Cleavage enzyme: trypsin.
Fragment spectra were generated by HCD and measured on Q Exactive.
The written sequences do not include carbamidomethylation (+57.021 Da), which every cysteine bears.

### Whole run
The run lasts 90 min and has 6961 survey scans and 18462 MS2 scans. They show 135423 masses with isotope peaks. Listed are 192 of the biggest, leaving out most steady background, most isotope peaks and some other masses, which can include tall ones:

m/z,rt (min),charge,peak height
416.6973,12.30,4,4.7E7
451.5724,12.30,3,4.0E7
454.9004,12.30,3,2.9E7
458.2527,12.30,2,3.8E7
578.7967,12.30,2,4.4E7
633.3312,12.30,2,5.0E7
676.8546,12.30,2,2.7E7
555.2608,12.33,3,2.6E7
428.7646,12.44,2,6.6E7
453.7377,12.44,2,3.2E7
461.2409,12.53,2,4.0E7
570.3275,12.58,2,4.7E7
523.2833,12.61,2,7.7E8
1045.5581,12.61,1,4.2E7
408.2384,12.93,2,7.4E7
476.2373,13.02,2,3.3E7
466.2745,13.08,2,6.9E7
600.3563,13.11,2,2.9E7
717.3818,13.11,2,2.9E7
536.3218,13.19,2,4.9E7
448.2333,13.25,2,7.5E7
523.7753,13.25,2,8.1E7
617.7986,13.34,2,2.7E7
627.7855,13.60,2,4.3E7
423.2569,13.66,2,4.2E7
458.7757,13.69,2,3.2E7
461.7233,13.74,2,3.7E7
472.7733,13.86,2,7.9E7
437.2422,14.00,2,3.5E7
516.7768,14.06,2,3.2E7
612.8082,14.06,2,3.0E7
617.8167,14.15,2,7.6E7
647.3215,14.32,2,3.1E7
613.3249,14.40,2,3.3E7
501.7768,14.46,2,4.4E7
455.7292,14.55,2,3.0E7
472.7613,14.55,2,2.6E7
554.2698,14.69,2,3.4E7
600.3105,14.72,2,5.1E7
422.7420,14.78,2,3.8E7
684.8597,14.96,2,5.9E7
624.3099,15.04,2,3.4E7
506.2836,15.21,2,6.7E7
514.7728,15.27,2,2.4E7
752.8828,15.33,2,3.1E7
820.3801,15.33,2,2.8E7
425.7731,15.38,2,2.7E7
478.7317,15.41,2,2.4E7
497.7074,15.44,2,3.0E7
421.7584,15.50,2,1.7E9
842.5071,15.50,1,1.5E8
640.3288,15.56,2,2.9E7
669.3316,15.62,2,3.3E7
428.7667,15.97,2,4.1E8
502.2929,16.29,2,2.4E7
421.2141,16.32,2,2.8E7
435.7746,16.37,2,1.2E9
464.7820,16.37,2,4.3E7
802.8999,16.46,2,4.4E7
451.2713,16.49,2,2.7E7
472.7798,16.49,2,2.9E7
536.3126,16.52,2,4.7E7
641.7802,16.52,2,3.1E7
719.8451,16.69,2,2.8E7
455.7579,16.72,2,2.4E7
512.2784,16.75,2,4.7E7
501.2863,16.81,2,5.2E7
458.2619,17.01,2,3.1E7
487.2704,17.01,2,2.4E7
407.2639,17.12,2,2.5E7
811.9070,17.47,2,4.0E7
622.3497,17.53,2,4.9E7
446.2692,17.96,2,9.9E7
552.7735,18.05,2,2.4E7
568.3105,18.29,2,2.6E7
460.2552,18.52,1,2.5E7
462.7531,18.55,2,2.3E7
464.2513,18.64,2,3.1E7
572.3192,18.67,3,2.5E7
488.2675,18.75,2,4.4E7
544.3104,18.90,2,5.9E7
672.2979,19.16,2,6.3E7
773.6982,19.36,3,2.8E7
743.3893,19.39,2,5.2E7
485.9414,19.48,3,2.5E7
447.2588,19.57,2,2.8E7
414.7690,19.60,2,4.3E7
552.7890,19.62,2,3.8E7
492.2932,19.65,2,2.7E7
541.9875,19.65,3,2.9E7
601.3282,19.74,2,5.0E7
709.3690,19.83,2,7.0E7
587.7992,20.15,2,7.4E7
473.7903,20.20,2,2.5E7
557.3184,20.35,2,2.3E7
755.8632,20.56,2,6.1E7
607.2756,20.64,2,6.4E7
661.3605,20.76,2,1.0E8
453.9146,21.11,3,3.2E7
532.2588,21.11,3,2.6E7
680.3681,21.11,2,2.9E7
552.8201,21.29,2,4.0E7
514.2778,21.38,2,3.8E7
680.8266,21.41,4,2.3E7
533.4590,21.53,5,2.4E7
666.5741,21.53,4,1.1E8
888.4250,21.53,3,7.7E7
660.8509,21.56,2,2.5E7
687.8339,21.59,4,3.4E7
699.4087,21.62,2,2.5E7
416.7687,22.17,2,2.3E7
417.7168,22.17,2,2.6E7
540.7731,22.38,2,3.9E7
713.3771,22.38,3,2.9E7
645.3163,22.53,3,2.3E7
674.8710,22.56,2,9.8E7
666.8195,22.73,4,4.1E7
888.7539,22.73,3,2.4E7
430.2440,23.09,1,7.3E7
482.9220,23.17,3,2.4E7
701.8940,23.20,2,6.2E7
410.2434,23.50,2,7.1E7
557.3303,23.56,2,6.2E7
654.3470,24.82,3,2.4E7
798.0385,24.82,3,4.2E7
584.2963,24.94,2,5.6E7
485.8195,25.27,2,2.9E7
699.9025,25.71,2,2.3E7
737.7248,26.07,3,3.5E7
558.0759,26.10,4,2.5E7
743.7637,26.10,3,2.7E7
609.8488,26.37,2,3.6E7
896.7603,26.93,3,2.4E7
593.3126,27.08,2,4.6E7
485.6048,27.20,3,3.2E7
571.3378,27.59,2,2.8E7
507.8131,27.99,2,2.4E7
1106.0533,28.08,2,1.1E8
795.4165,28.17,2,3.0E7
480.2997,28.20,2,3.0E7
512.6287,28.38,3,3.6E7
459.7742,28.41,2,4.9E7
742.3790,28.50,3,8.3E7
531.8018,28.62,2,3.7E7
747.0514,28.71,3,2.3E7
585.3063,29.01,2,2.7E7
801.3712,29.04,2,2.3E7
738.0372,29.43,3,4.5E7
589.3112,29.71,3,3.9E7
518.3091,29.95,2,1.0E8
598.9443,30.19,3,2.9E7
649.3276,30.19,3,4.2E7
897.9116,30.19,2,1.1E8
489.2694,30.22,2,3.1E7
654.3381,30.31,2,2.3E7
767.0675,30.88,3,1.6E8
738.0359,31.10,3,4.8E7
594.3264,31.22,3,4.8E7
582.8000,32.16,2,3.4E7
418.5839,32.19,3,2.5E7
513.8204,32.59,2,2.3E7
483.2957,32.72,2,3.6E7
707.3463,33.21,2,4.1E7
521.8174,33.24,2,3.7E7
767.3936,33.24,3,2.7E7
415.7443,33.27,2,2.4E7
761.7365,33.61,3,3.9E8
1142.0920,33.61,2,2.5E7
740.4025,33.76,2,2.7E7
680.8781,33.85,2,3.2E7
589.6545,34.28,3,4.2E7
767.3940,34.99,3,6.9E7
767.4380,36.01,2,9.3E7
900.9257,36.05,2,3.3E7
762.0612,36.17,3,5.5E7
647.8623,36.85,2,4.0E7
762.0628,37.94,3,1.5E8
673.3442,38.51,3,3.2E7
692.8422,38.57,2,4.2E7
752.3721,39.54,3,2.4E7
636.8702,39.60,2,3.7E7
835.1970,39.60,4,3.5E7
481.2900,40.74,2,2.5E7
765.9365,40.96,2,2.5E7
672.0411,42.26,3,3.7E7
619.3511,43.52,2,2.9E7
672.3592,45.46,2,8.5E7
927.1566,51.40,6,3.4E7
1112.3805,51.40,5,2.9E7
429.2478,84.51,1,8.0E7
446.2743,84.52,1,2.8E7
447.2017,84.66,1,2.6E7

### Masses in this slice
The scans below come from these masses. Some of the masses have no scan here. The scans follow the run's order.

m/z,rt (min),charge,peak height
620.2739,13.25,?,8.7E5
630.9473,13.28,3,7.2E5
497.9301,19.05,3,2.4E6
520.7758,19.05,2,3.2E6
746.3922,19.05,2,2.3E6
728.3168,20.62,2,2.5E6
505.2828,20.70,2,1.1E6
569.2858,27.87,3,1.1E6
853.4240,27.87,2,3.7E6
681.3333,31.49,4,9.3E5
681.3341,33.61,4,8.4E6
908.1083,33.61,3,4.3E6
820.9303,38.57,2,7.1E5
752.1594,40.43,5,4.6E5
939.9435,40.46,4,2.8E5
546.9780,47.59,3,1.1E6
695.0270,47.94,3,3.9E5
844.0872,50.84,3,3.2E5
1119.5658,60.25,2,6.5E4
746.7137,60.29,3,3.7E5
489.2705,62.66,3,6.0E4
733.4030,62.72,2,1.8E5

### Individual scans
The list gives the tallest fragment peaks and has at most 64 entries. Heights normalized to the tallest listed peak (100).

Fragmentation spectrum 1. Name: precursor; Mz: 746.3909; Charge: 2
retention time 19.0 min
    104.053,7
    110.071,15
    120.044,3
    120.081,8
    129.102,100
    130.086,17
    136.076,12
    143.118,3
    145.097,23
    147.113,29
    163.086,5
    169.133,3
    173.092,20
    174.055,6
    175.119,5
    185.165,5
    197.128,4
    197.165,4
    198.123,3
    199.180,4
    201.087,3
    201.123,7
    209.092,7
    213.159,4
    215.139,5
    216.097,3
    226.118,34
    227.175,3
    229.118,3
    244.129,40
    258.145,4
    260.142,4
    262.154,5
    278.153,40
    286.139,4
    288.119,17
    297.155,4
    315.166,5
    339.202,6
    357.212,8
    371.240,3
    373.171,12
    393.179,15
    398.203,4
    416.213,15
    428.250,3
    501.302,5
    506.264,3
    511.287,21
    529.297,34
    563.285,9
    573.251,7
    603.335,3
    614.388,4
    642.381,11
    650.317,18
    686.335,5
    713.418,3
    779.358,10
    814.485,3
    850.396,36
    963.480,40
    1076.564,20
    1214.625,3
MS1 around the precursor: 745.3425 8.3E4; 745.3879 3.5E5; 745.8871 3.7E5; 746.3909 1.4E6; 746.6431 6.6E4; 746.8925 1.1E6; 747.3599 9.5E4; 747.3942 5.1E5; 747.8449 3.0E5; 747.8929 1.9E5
Sequence: TADKLIAESGLDMK, 99%
Peak annotations:
ion	m/z
y1-H2O	129.10
int(DK)	244.13
y9	963.48
y2	278.15
y8	850.40
b5	529.30
y1	147.11
a2	145.10
b5-H2O	511.29
y10	1076.56
b2	173.09
y6	650.32
y1-NH3	130.09
b3	288.12
y3	393.18
b4	416.21
int(SGLD)	373.17
b6	642.38
y7	779.36
y5	563.29
b7 2+	357.21
imm M	104.05
int(LD-CO)	201.12
a5	501.30
int(ADK)	315.17
int(GLD)	286.14
y2-H2O	260.14
b4-H2O	398.20
int(SGL)	258.15
int(LI-CO)	199.18
a6	614.39
b12	1214.63
int(LI)	227.18
int(AE)	201.09
int(ADKL)	428.25
int(LD)	229.12
y4	506.26
b7	713.42

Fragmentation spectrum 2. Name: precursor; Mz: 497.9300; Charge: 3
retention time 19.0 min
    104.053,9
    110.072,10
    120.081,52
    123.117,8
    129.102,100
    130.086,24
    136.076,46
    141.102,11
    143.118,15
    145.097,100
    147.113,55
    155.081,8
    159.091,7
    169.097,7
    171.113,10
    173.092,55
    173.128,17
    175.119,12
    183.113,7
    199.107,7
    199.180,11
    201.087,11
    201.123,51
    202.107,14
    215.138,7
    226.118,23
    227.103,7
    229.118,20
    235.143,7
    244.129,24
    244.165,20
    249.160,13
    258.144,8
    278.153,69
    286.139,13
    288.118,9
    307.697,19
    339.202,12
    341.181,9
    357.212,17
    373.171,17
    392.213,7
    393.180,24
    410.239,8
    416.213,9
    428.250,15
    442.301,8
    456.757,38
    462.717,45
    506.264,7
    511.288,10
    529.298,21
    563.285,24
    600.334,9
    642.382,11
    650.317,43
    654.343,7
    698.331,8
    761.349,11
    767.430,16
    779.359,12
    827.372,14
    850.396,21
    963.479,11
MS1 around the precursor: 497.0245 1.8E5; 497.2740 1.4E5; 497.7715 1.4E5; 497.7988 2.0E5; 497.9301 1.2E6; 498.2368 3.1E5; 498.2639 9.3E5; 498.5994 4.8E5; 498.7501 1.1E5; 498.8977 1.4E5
The same neutral mass as scan 1, in a different charge state and at about the same time. Recurring here: that scan's y2, y3, y4, y5, y6, y7, y8 and y9.
Sequence: TADKLIAESGLDMK, 99%
Peak annotations:
ion	m/z
a2	145.10
y1-H2O	129.10
y2	278.15
y1	147.11
b2	173.09
int(LD-CO)	201.12
y6	650.32
y5	563.29
int(DK)	244.13
y3	393.18
y1-NH3	130.09
y8	850.40
b5	529.30
int(LD)	229.12
int(SGLD)	373.17
b7 2+	357.21
int(GL-CO)	143.12
int(ADKL)	428.25
int(GLD)	286.14
y7	779.36
int(AE)	201.09
y9	963.48
b6	642.38
y7-H2O	761.35
b5-H2O	511.29
int(GL)	171.11
b4	416.21
b3	288.12
imm M	104.05
b2-H2O	155.08
int(SGL)	258.14
y4	506.26

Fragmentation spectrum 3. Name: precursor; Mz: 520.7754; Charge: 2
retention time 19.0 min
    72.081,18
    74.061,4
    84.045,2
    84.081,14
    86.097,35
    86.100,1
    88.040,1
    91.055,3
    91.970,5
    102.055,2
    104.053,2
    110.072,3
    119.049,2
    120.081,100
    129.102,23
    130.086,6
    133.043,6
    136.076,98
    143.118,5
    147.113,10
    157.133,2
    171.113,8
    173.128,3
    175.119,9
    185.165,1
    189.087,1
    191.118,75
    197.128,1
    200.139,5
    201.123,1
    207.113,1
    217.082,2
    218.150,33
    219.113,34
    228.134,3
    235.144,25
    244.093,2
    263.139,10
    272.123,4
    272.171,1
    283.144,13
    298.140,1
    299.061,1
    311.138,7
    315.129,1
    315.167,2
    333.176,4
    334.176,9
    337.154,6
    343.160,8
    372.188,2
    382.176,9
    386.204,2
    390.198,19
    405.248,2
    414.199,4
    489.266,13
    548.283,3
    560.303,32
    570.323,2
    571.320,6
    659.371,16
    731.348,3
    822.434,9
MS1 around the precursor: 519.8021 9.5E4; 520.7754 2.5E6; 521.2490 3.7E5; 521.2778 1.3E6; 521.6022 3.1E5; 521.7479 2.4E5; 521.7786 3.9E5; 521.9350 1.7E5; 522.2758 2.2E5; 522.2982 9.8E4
Sequence: AFYVAVGDAK, 99%
Peak annotations:
ion	m/z
imm F	120.08
imm Y	136.08
a2	191.12
b2	219.11
y2	218.15
y6	560.30
int(YV-CO)	235.14
y1-H2O	129.10
y4	390.20
imm V	72.08
y7	659.37
imm K-NH3	84.08
int(FY-CO)	283.14
y5	489.27
int(YV)	263.14
y1	147.11
int(YVA)	334.18
b3	382.18
y8	822.43
int(AVGD)	343.16
int(VA)	171.11
int(FY)	311.14
y1-NH3	130.09
y2-H2O	200.14
int(VA-CO)	143.12
int(VGD)	272.12
y3	333.18
int(AVG)	228.13
y3-H2O	315.17
int(GDA)	244.09
y4-H2O	372.19
y2-NH3	201.12
imm D	88.04

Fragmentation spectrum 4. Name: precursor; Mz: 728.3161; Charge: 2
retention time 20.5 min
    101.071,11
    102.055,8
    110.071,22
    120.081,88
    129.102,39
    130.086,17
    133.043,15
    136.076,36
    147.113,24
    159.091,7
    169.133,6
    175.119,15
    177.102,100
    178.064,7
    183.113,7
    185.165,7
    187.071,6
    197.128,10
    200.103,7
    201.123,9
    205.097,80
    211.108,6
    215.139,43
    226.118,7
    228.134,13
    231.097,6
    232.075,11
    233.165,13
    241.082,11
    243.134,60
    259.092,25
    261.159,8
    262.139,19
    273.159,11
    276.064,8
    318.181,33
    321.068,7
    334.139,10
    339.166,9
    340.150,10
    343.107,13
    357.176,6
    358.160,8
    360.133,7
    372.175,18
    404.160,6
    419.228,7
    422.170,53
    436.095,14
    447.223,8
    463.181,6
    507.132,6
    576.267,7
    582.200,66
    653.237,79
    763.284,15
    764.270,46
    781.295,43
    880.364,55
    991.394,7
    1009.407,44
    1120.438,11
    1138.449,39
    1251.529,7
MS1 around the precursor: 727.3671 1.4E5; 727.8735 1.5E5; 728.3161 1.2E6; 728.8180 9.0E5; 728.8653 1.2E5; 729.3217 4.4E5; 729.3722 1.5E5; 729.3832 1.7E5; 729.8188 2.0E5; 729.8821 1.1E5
Sequence: GFIEEVQACCDK, 99%
Peak annotations:
ion	m/z
a2	177.10
imm F	120.08
b2	205.10
y5	653.24
y4	582.20
int(IE)	243.13
y7	880.36
y3	422.17
y6-NH3	764.27
y8	1009.41
int(IE-CO)	215.14
y6	781.30
y1-H2O	129.10
y9	1138.45
b3	318.18
int(EE)	259.09
y1	147.11
y2	262.14
int(IEE)	372.18
y1-NH3	130.09
imm C(cam)	133.04
y6-H2O	763.28
int(CCD)	436.10
int(FI-CO)	233.17
int(VQ)	228.13
imm Q	101.07
y9-H2O	1120.44
int(AC)	232.08
int(EE-H2O)	241.08
int(EEV-H2O)	340.15
int(EVQ-H2O)	339.17
int(FI)	261.16
b4	447.22
imm E	102.06
int(CD)	276.06
int(EEV)	358.16
b5	576.27
int(QA)	200.10
int(CC)	321.07
a4	419.23
y8-H2O	991.39
int(QAC)	360.13
y10	1251.53
int(ACCD)	507.13
y3-H2O	404.16
int(EVQ)	357.18
int(EE-CO)	231.10

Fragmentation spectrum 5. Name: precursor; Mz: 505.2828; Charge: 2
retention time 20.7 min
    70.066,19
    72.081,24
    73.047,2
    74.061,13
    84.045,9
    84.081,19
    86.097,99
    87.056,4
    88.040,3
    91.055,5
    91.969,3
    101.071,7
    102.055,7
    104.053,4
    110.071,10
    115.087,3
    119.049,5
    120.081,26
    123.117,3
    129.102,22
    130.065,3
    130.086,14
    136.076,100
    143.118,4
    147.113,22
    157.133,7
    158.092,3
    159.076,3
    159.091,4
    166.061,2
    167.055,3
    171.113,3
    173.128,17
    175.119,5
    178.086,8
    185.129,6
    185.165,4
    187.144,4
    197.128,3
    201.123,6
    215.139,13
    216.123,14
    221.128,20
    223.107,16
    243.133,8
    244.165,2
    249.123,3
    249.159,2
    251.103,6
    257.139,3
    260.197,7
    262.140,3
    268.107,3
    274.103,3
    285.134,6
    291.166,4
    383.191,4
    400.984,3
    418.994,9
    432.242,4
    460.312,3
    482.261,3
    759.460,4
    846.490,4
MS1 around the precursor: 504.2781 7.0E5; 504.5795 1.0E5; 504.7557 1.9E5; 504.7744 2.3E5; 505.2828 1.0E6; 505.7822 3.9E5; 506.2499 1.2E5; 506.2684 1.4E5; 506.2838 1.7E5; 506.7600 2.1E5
Sequence: YSDALTVLK, 98%
Peak annotations:
ion	m/z
imm Y	136.08
imm L/I	86.10
imm V	72.08
y1-H2O	129.10
y1	147.11
imm K-NH3	84.08
int(TV-CO)	173.13
a2	223.11
y1-NH3	130.09
int(LT)	215.14
imm T	74.06
y2	260.20
int(AL-CO)	157.13
int(TV)	201.12
b2	251.10
int(AL)	185.13
y8	846.49
int(LT-CO)	187.14
y7	759.46
y4	460.31
int(LT-H2O)	197.13
imm D	88.04
int(SDA)	274.10

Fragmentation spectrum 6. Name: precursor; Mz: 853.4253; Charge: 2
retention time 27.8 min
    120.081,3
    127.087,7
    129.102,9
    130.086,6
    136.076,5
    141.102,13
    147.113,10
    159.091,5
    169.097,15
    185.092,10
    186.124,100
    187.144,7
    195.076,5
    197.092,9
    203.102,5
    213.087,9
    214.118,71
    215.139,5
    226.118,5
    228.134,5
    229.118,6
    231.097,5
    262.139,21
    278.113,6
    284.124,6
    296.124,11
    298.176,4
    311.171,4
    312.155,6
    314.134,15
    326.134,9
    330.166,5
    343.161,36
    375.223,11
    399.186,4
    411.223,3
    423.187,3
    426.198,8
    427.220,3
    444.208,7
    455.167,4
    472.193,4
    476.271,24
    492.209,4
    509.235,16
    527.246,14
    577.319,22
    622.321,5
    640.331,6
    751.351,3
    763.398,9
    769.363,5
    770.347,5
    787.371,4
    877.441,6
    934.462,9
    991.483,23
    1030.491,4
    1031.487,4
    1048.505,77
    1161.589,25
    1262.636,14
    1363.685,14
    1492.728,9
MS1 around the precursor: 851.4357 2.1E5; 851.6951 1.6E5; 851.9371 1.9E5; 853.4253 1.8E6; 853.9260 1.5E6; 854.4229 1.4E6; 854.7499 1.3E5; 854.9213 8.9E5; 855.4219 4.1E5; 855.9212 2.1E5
Sequence: NVETTLGGGNWTTLDK, 99%
Peak annotations:
ion	m/z
a2	186.12
y10	1048.51
b2	214.12
b3	343.16
y11	1161.59
y4	476.27
y9	991.48
y5	577.32
y2	262.14
y12	1262.64
y13	1363.69
b5-H2O	527.25
y3	375.22
int(TT-H2O)	185.09
y1	147.11
y14	1492.73
b2-NH3	197.09
y1-H2O	129.10
y6	763.40
int(ET-H2O)	213.09
y8	934.46
b3-NH3	326.13
b4-H2O	426.20
int(TL-CO)	187.14
b4	444.21
y1-NH3	130.09
int(VE)	229.12
b6-H2O	640.33
int(VET-H2O)	312.16
y7	877.44
int(ET)	231.10
int(TL)	215.14
imm W	159.09
int(VET)	330.17
int(LGG)	228.13
int(TT)	203.10
y10-NH3	1031.49
y10-H2O	1030.49

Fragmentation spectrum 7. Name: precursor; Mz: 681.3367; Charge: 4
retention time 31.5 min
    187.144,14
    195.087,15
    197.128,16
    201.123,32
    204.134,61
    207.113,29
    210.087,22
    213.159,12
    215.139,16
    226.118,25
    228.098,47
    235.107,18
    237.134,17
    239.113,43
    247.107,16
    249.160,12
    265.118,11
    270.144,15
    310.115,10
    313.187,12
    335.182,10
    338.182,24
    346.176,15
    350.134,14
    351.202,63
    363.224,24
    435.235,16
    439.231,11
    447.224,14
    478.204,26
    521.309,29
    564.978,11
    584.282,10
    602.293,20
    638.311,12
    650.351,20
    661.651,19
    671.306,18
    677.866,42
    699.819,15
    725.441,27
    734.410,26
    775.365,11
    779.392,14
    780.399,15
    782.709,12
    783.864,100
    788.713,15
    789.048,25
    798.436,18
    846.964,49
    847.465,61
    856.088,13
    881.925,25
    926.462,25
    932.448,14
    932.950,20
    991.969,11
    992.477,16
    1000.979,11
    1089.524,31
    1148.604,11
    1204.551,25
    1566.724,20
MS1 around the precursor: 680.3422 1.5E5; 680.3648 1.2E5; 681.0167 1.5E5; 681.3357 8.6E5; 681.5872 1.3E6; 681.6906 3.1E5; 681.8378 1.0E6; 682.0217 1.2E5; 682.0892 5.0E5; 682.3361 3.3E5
Sequence: ASSLYTVHTPVPAGHDYFDEALFGK, 98%
Peak annotations:
ion	m/z
y14 2+	783.86
y3	351.20
y2	204.13
b3-H2O	228.10
y9	1089.52
int(PAGHD)	478.20
int(PAG)	226.12
y10	1204.55
y16 2+	881.93
y21 3+ M+1	789.05
y8	926.46
int(TVH)	338.18
y14	1566.72
y17 2+ M+1	932.95
y11 2+	671.31
int(VHTP)	435.24
y18-H2O 2+ M+1	992.48
y21 3+	788.71
y12 2+	699.82
y17 2+	932.45
y7	779.39
y18-H2O 2+	991.97
int(TVHT)	439.23
y18 2+	1000.98
int(GHD)	310.12

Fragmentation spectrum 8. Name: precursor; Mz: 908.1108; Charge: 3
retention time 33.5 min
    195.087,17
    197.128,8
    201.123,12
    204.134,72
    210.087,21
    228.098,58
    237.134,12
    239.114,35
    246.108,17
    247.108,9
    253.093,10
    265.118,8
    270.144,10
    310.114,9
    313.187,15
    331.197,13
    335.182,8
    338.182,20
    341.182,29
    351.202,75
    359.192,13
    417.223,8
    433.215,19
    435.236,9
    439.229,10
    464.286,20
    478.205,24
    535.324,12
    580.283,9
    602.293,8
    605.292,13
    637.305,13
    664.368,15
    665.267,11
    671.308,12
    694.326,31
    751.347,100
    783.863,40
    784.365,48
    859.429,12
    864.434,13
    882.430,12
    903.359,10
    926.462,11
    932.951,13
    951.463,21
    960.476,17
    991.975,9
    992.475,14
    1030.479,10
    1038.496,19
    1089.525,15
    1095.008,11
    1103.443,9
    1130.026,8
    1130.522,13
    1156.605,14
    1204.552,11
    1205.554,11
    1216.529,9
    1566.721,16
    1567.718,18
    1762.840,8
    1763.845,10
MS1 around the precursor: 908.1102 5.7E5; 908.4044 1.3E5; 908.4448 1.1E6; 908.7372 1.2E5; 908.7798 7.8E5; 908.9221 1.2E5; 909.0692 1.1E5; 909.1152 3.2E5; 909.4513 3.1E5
Same neutral mass as scan 7, in a different charge state, but 2 min later. Recurring here: that scan's y2, y3, y8, y9, y10, y11 2+, y14 and y14 2+.
Sequence: ASSLYTVHTPVPAGHDYFDEALFGK, 99%
Peak annotations:
ion	m/z
y3	351.20
y2	204.13
b3-H2O	228.10
y14 2+ M+1	784.37
y14 2+	783.86
int(HT)	239.11
b4-H2O	341.18
int(PAGHD)	478.21
int(TVH)	338.18
y4	464.29
y14 M+1	1567.72
b3	246.11
b9	960.48
int(GH)	195.09
y14	1566.72
y9	1089.53
y6	664.37
b11	1156.61
y18-H2O 2+ M+1	992.48
a4	331.20
b4	359.19
b21 2+ M+1	1130.52
b6-H2O	605.29
y11 2+	671.31
y5	535.32
b8	859.43
int(SL)	201.12
int(VH)	237.13
y10 M+1	1205.55
y8	926.46
y10	1204.55
int(HD)	253.09
y16 M+1	1763.85
int(TVHT)	439.23
y18-H2O 2+	991.98
int(GHD)	310.11
int(VHTP)	435.24
int(YT-H2O)	247.11
int(YT)	265.12
b21 2+	1130.03
int(PV)	197.13
y16	1762.84

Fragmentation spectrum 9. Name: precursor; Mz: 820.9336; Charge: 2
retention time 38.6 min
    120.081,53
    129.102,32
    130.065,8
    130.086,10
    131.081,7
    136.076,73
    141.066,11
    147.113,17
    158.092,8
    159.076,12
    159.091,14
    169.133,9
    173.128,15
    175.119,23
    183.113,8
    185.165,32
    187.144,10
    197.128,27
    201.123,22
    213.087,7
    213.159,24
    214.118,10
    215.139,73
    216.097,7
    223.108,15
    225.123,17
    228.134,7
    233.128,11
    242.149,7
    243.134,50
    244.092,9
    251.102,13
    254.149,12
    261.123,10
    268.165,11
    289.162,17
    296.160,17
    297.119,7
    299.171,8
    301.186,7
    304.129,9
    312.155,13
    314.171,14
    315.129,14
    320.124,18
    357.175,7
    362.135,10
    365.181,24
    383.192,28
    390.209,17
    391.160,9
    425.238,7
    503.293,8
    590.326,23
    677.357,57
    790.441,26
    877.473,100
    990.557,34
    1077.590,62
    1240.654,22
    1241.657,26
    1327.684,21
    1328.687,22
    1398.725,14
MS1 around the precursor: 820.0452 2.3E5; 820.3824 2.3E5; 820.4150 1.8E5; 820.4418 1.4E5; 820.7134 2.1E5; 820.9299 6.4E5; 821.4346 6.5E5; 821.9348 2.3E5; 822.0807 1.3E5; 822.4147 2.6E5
Sequence: ELASYSISLSSLTGGR, 99%
Peak annotations:
ion	m/z
y9	877.47
a2	215.14
imm Y	136.08
y11	1077.59
y7	677.36
b2	243.13
y10	990.56
b4-H2O	383.19
y8	790.44
y12 M+1	1241.66
y1	175.12
y6	590.33
y13 M+1	1328.69
y12	1240.65
int(SI)	201.12
y13	1327.68
b2-H2O	225.12
y3	289.16
y4	390.21
b3-H2O	296.16
int(SI-CO)	173.13
int(SY-CO)	223.11
b3	314.17
y14	1398.73
int(SY)	251.10
int(AS)	159.08
int(AS-H2O)	141.07
int(SI-H2O)	183.11
y5	503.29
y1-NH3	158.09
int(AS-CO)	131.08
int(TGG)	216.10

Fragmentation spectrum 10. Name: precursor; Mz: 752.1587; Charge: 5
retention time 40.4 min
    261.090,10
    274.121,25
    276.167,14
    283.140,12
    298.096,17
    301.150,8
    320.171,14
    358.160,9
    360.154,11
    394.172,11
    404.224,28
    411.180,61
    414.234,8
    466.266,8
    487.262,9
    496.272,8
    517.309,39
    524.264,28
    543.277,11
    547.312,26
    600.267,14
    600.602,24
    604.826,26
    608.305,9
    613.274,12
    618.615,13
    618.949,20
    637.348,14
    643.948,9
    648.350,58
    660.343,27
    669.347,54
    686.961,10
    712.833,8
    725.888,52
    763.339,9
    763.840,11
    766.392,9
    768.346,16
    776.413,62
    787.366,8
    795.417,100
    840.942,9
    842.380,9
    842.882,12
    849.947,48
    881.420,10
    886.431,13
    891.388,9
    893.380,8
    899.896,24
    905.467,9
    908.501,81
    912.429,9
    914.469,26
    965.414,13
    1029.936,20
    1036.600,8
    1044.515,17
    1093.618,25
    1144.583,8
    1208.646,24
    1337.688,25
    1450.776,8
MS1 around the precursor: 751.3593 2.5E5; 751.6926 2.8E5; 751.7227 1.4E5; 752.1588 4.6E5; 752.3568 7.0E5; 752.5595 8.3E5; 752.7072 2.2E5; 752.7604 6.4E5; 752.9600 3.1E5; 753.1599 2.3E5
Sequence: ICHILEDHYKDMQDMEFTIEDGKLFMLQTR, 99%
Peak annotations:
ion	m/z
y6	795.42
y7	908.50
y13 2+	776.41
b3	411.18
y5	648.35
y11 2+	669.35
y12 2+	725.89
y14 2+	849.95
y4	517.31
b4	524.26
y3	404.22
y11-H2O 2+	660.34
y15 2+	914.47
y10 2+	604.83
y9 2+	547.31
b2	274.12
y9	1093.62
y11	1337.69
b14 2+	899.90
y10	1208.65
b14 3+ M+1	600.60
b16 2+	1029.94
int(CH)	298.10
b5	637.35
b14 3+	600.27
y2	276.17
b15 2+	965.41
b13 2+ M+1	842.88
b7	881.42
int(ME)	261.09
b16 3+	686.96
b13 2+	842.38
y15-H2O 2+	905.47
b6	766.39
b15 3+	643.95
b14-NH3 2+	891.39
int(LED)	358.16
y14-H2O 2+	840.94
a4	496.27
y8	1036.60
int(DGK)	301.15
y12	1450.78
int(DGKL)	414.23
b11 2+	712.83

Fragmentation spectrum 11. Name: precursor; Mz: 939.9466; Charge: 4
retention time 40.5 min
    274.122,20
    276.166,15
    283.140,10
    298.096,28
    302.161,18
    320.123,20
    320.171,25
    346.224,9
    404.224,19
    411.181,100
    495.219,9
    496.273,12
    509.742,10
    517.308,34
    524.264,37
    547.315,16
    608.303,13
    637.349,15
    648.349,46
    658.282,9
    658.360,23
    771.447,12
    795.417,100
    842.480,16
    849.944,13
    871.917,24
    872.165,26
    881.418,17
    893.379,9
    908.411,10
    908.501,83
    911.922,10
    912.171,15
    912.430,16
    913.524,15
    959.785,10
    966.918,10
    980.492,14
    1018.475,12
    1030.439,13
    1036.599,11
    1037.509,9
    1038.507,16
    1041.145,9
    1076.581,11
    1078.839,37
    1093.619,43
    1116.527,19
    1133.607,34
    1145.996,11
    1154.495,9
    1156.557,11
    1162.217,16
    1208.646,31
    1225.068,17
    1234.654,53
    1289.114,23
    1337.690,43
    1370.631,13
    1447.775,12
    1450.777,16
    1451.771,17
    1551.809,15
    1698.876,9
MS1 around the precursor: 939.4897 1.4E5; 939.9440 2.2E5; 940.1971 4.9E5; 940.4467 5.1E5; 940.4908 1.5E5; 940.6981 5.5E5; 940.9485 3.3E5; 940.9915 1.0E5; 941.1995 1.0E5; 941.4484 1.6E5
Same neutral mass as scan 10, at another charge and at about the same time. Shared peaks include scan 10's y7, y8, y9, y9 2+, y10, y11, y12 and y14 2+.
Sequence: ICHILEDHYKDMQDMEFTIEDGKLFMLQTR, 99%
Peak annotations:
ion	m/z
b3	411.18
y6	795.42
y7	908.50
y5	648.35
y11	1337.69
y9	1093.62
b4	524.26
y4	517.31
y10	1208.65
int(CH)	298.10
b2	274.12
y3	404.22
b7	881.42
y12 M+1	1451.77
y12	1450.78
y9 2+	547.32
y2	276.17
b5	637.35
y13	1551.81
y14 2+	849.94
a4	496.27
b8	1018.48
y8	1036.60
b8 2+	509.74
int(LEDH)	495.22
y17 2+	1037.51
y14	1698.88

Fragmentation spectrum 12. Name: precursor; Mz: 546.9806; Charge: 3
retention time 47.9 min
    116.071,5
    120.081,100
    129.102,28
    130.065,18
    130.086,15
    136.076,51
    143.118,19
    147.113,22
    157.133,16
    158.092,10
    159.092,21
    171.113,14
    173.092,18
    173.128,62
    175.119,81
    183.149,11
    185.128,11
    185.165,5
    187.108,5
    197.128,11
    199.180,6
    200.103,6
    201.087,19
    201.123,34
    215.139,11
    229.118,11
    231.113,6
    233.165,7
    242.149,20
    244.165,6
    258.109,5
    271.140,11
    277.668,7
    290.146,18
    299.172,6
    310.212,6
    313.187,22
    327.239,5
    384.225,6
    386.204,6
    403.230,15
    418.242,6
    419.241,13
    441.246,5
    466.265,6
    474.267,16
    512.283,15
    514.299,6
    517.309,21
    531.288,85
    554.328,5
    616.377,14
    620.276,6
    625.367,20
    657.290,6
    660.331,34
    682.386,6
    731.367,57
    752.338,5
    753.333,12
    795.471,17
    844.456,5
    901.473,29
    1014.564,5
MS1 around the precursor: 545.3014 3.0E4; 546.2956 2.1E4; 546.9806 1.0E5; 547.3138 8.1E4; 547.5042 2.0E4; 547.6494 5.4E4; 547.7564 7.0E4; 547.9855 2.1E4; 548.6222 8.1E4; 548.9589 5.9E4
Sequence: IGIAAQALGIAEGALDR, 85%; alternatively IGIAAQALGLAEGALDR, 10%
Mass alone cannot separate the I and L versions.
Peak annotations, taking the likeliest candidate:
ion	m/z
y5	531.29
y1	175.12
y7	731.37
y6	660.33
y9	901.47
int(QAL)	313.19
int(GIA)	242.15
b7	625.37
a2	143.12
y2	290.15
b9	795.47
y4	474.27
y3	403.23
b2	171.11
int(AAQ)	271.14
y1-NH3	158.09
y3-NH3	386.20
int(IAAQ)	384.23
y8	844.46
b6	554.33
y10	1014.56
int(AEG)	258.11

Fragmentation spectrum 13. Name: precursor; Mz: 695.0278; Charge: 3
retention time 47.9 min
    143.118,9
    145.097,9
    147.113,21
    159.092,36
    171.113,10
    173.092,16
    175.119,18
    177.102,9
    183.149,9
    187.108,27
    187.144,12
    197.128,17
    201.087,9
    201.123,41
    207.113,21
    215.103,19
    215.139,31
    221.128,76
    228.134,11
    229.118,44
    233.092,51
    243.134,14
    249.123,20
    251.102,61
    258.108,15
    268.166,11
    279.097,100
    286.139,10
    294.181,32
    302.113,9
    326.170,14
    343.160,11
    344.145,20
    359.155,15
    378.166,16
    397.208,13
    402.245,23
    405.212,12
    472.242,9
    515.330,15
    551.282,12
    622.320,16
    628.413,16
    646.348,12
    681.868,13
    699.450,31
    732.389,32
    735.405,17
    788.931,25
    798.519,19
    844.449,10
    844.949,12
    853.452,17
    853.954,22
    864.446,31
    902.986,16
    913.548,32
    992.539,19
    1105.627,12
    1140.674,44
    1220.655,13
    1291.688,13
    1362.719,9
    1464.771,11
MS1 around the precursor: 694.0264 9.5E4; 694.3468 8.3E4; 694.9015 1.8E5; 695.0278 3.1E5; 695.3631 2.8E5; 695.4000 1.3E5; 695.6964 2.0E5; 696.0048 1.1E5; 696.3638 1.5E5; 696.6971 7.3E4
Sequence: unknown

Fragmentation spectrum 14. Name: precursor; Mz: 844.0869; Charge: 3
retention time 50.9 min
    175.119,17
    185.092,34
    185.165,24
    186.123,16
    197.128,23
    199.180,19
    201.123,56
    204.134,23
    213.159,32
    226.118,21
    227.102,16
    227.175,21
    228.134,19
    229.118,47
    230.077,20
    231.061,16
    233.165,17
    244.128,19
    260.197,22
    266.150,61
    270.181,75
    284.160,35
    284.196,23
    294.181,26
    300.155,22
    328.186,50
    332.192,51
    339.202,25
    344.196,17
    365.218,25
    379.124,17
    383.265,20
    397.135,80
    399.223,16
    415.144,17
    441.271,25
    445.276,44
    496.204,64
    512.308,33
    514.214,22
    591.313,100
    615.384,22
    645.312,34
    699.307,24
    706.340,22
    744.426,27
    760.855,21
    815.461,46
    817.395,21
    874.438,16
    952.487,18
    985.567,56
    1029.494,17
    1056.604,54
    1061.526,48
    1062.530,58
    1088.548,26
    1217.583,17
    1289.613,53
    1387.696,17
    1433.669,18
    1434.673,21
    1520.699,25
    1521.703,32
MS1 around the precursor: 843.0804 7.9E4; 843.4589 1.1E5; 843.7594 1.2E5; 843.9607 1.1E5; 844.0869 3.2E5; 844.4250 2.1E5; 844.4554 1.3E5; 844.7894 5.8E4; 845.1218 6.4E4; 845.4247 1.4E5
Sequence: DDPSVIGVILSGSPYSVHDPEAFK picked at isotope +1, 99%
Peak annotations:
ion	m/z
y5	591.31
b4-H2O	397.14
int(VIG)	270.18
b5-H2O	496.20
int(PSV-H2O)	266.15
y11	1289.61
int(PSV)	284.16
y11 2+	645.31
y14 M+1	1521.70
y2	294.18
y14	1520.70
y3	365.22
int(PYSVHD)	699.31
y6	706.34
b5	514.21
y15 2+	817.40
y14 2+	760.86
y13 M+1	1434.67
int(IGVI)	383.27
y13	1433.67
b4	415.14
y9	1029.49
b2	231.06

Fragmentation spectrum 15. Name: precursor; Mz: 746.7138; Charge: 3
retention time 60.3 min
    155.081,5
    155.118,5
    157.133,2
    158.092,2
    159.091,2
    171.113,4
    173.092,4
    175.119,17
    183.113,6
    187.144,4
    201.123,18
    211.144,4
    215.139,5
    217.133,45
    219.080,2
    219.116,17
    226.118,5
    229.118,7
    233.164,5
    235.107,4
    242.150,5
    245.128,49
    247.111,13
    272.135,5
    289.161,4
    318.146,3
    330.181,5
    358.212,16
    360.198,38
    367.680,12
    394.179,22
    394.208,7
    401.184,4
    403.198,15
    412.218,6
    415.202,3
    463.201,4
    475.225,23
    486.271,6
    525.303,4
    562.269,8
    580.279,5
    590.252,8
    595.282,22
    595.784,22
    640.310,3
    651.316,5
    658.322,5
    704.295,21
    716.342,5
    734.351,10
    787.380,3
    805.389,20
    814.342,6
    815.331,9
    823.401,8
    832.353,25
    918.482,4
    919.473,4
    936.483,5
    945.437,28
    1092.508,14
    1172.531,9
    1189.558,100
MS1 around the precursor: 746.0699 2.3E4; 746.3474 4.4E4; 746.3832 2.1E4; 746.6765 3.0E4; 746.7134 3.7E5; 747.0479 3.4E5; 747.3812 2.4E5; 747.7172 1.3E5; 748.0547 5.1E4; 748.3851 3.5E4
Sequence: M(+15.99)VFSVATALIPFLQNDDANR, 99%
Peak annotations:
ion	m/z
y10	1189.56
int(PF)	245.13
int(PF-CO)	217.13
y3	360.20
y8	945.44
y7	832.35
y4	475.23
b3	394.18
y10 2+ M+1	595.78
y10 2+	595.28
y6	704.30
b8-H2O	805.39
y1	175.12
a2	219.12
int(IPF)	358.21
y9	1092.51
b2	247.11
b7-H2O	734.35
y10-NH3	1172.53
y7-NH3	815.33
b8	823.40
y5	590.25
b5-H2O	562.27
int(PFLQ)	486.27
b2-CH4SO	183.11
y7-H2O	814.34
int(LQ)	242.15
b6	651.32
b9	936.48
y2-NH3	272.14
int(AT-H2O)	155.08
b5	580.28
b3-CH4SO	330.18
int(AT)	173.09
b4-H2O	463.20
int(IP)	211.14
y2	289.16
int(VA)	171.11
int(FS)	235.11
b9-H2O	918.48
y1-NH3	158.09

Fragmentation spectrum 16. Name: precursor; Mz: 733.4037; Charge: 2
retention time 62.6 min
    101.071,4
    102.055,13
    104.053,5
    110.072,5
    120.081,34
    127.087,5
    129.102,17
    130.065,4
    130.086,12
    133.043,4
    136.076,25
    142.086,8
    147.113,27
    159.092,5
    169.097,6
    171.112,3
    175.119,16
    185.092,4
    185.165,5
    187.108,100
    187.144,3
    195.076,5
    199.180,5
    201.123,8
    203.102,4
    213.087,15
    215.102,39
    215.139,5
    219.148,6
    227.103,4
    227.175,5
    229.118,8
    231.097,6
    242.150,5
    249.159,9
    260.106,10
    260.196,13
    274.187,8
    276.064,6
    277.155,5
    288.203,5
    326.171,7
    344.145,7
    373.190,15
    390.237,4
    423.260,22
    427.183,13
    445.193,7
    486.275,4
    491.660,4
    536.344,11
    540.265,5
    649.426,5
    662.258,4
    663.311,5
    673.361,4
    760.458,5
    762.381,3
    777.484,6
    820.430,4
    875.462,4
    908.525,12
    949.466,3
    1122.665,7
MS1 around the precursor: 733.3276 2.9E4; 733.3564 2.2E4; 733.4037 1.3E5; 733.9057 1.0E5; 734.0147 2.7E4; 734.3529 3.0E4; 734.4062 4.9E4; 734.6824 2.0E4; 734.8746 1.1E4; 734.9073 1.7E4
Sequence: DVETLMQLIYLK, 99%
Peak annotations:
ion	m/z
a2	187.11
b2	215.10
y1	147.11
imm Y	136.08
y3	423.26
y1-H2O	129.10
int(LMQ)	373.19
int(ET-H2O)	213.09
y2	260.20
b4-H2O	427.18
imm E	102.06
y1-NH3	130.09
y7	908.53
y4	536.34
int(MQ)	260.11
int(IY-CO)	249.16
int(VE)	229.12
int(VE-CO)	201.12
b3	344.15
y9	1122.67
b4	445.19
int(ET)	231.10
y6	777.48
int(TL)	215.14
b5-H2O	540.27
y6-NH3	760.46
imm M	104.05
int(LI-CO)	199.18
int(QL)	242.15
y5	649.43
int(IY)	277.16
int(LI)	227.18
int(LIY)	390.24
int(ET-CO)	203.10
imm Q	101.07
int(LMQL)	486.28
int(TL-CO)	187.14

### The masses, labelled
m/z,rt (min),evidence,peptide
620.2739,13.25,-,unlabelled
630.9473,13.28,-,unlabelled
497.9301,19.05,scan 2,TADKLIAESGLDMK
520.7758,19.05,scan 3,AFYVAVGDAK
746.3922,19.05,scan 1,TADKLIAESGLDMK
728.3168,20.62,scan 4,GFIEEVQACCDK
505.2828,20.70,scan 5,YSDALTVLK
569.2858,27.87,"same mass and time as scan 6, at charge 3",NVETTLGGGNWTTLDK
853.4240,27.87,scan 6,NVETTLGGGNWTTLDK
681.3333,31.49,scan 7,ASSLYTVHTPVPAGHDYFDEALFGK
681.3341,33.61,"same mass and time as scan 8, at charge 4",ASSLYTVHTPVPAGHDYFDEALFGK
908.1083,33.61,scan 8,ASSLYTVHTPVPAGHDYFDEALFGK
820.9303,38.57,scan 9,ELASYSISLSSLTGGR
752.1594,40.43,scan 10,ICHILEDHYKDMQDMEFTIEDGKLFMLQTR
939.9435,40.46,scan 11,ICHILEDHYKDMQDMEFTIEDGKLFMLQTR
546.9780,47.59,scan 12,IGIAAQALGIAEGALDR
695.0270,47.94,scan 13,unlabelled
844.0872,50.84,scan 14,DDPSVIGVILSGSPYSVHDPEAFK picked at isotope +1
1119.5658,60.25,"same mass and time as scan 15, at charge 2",M(+15.99)VFSVATALIPFLQNDDANR
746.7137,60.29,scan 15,M(+15.99)VFSVATALIPFLQNDDANR
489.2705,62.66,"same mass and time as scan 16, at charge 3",DVETLMQLIYLK
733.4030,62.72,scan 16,DVETLMQLIYLK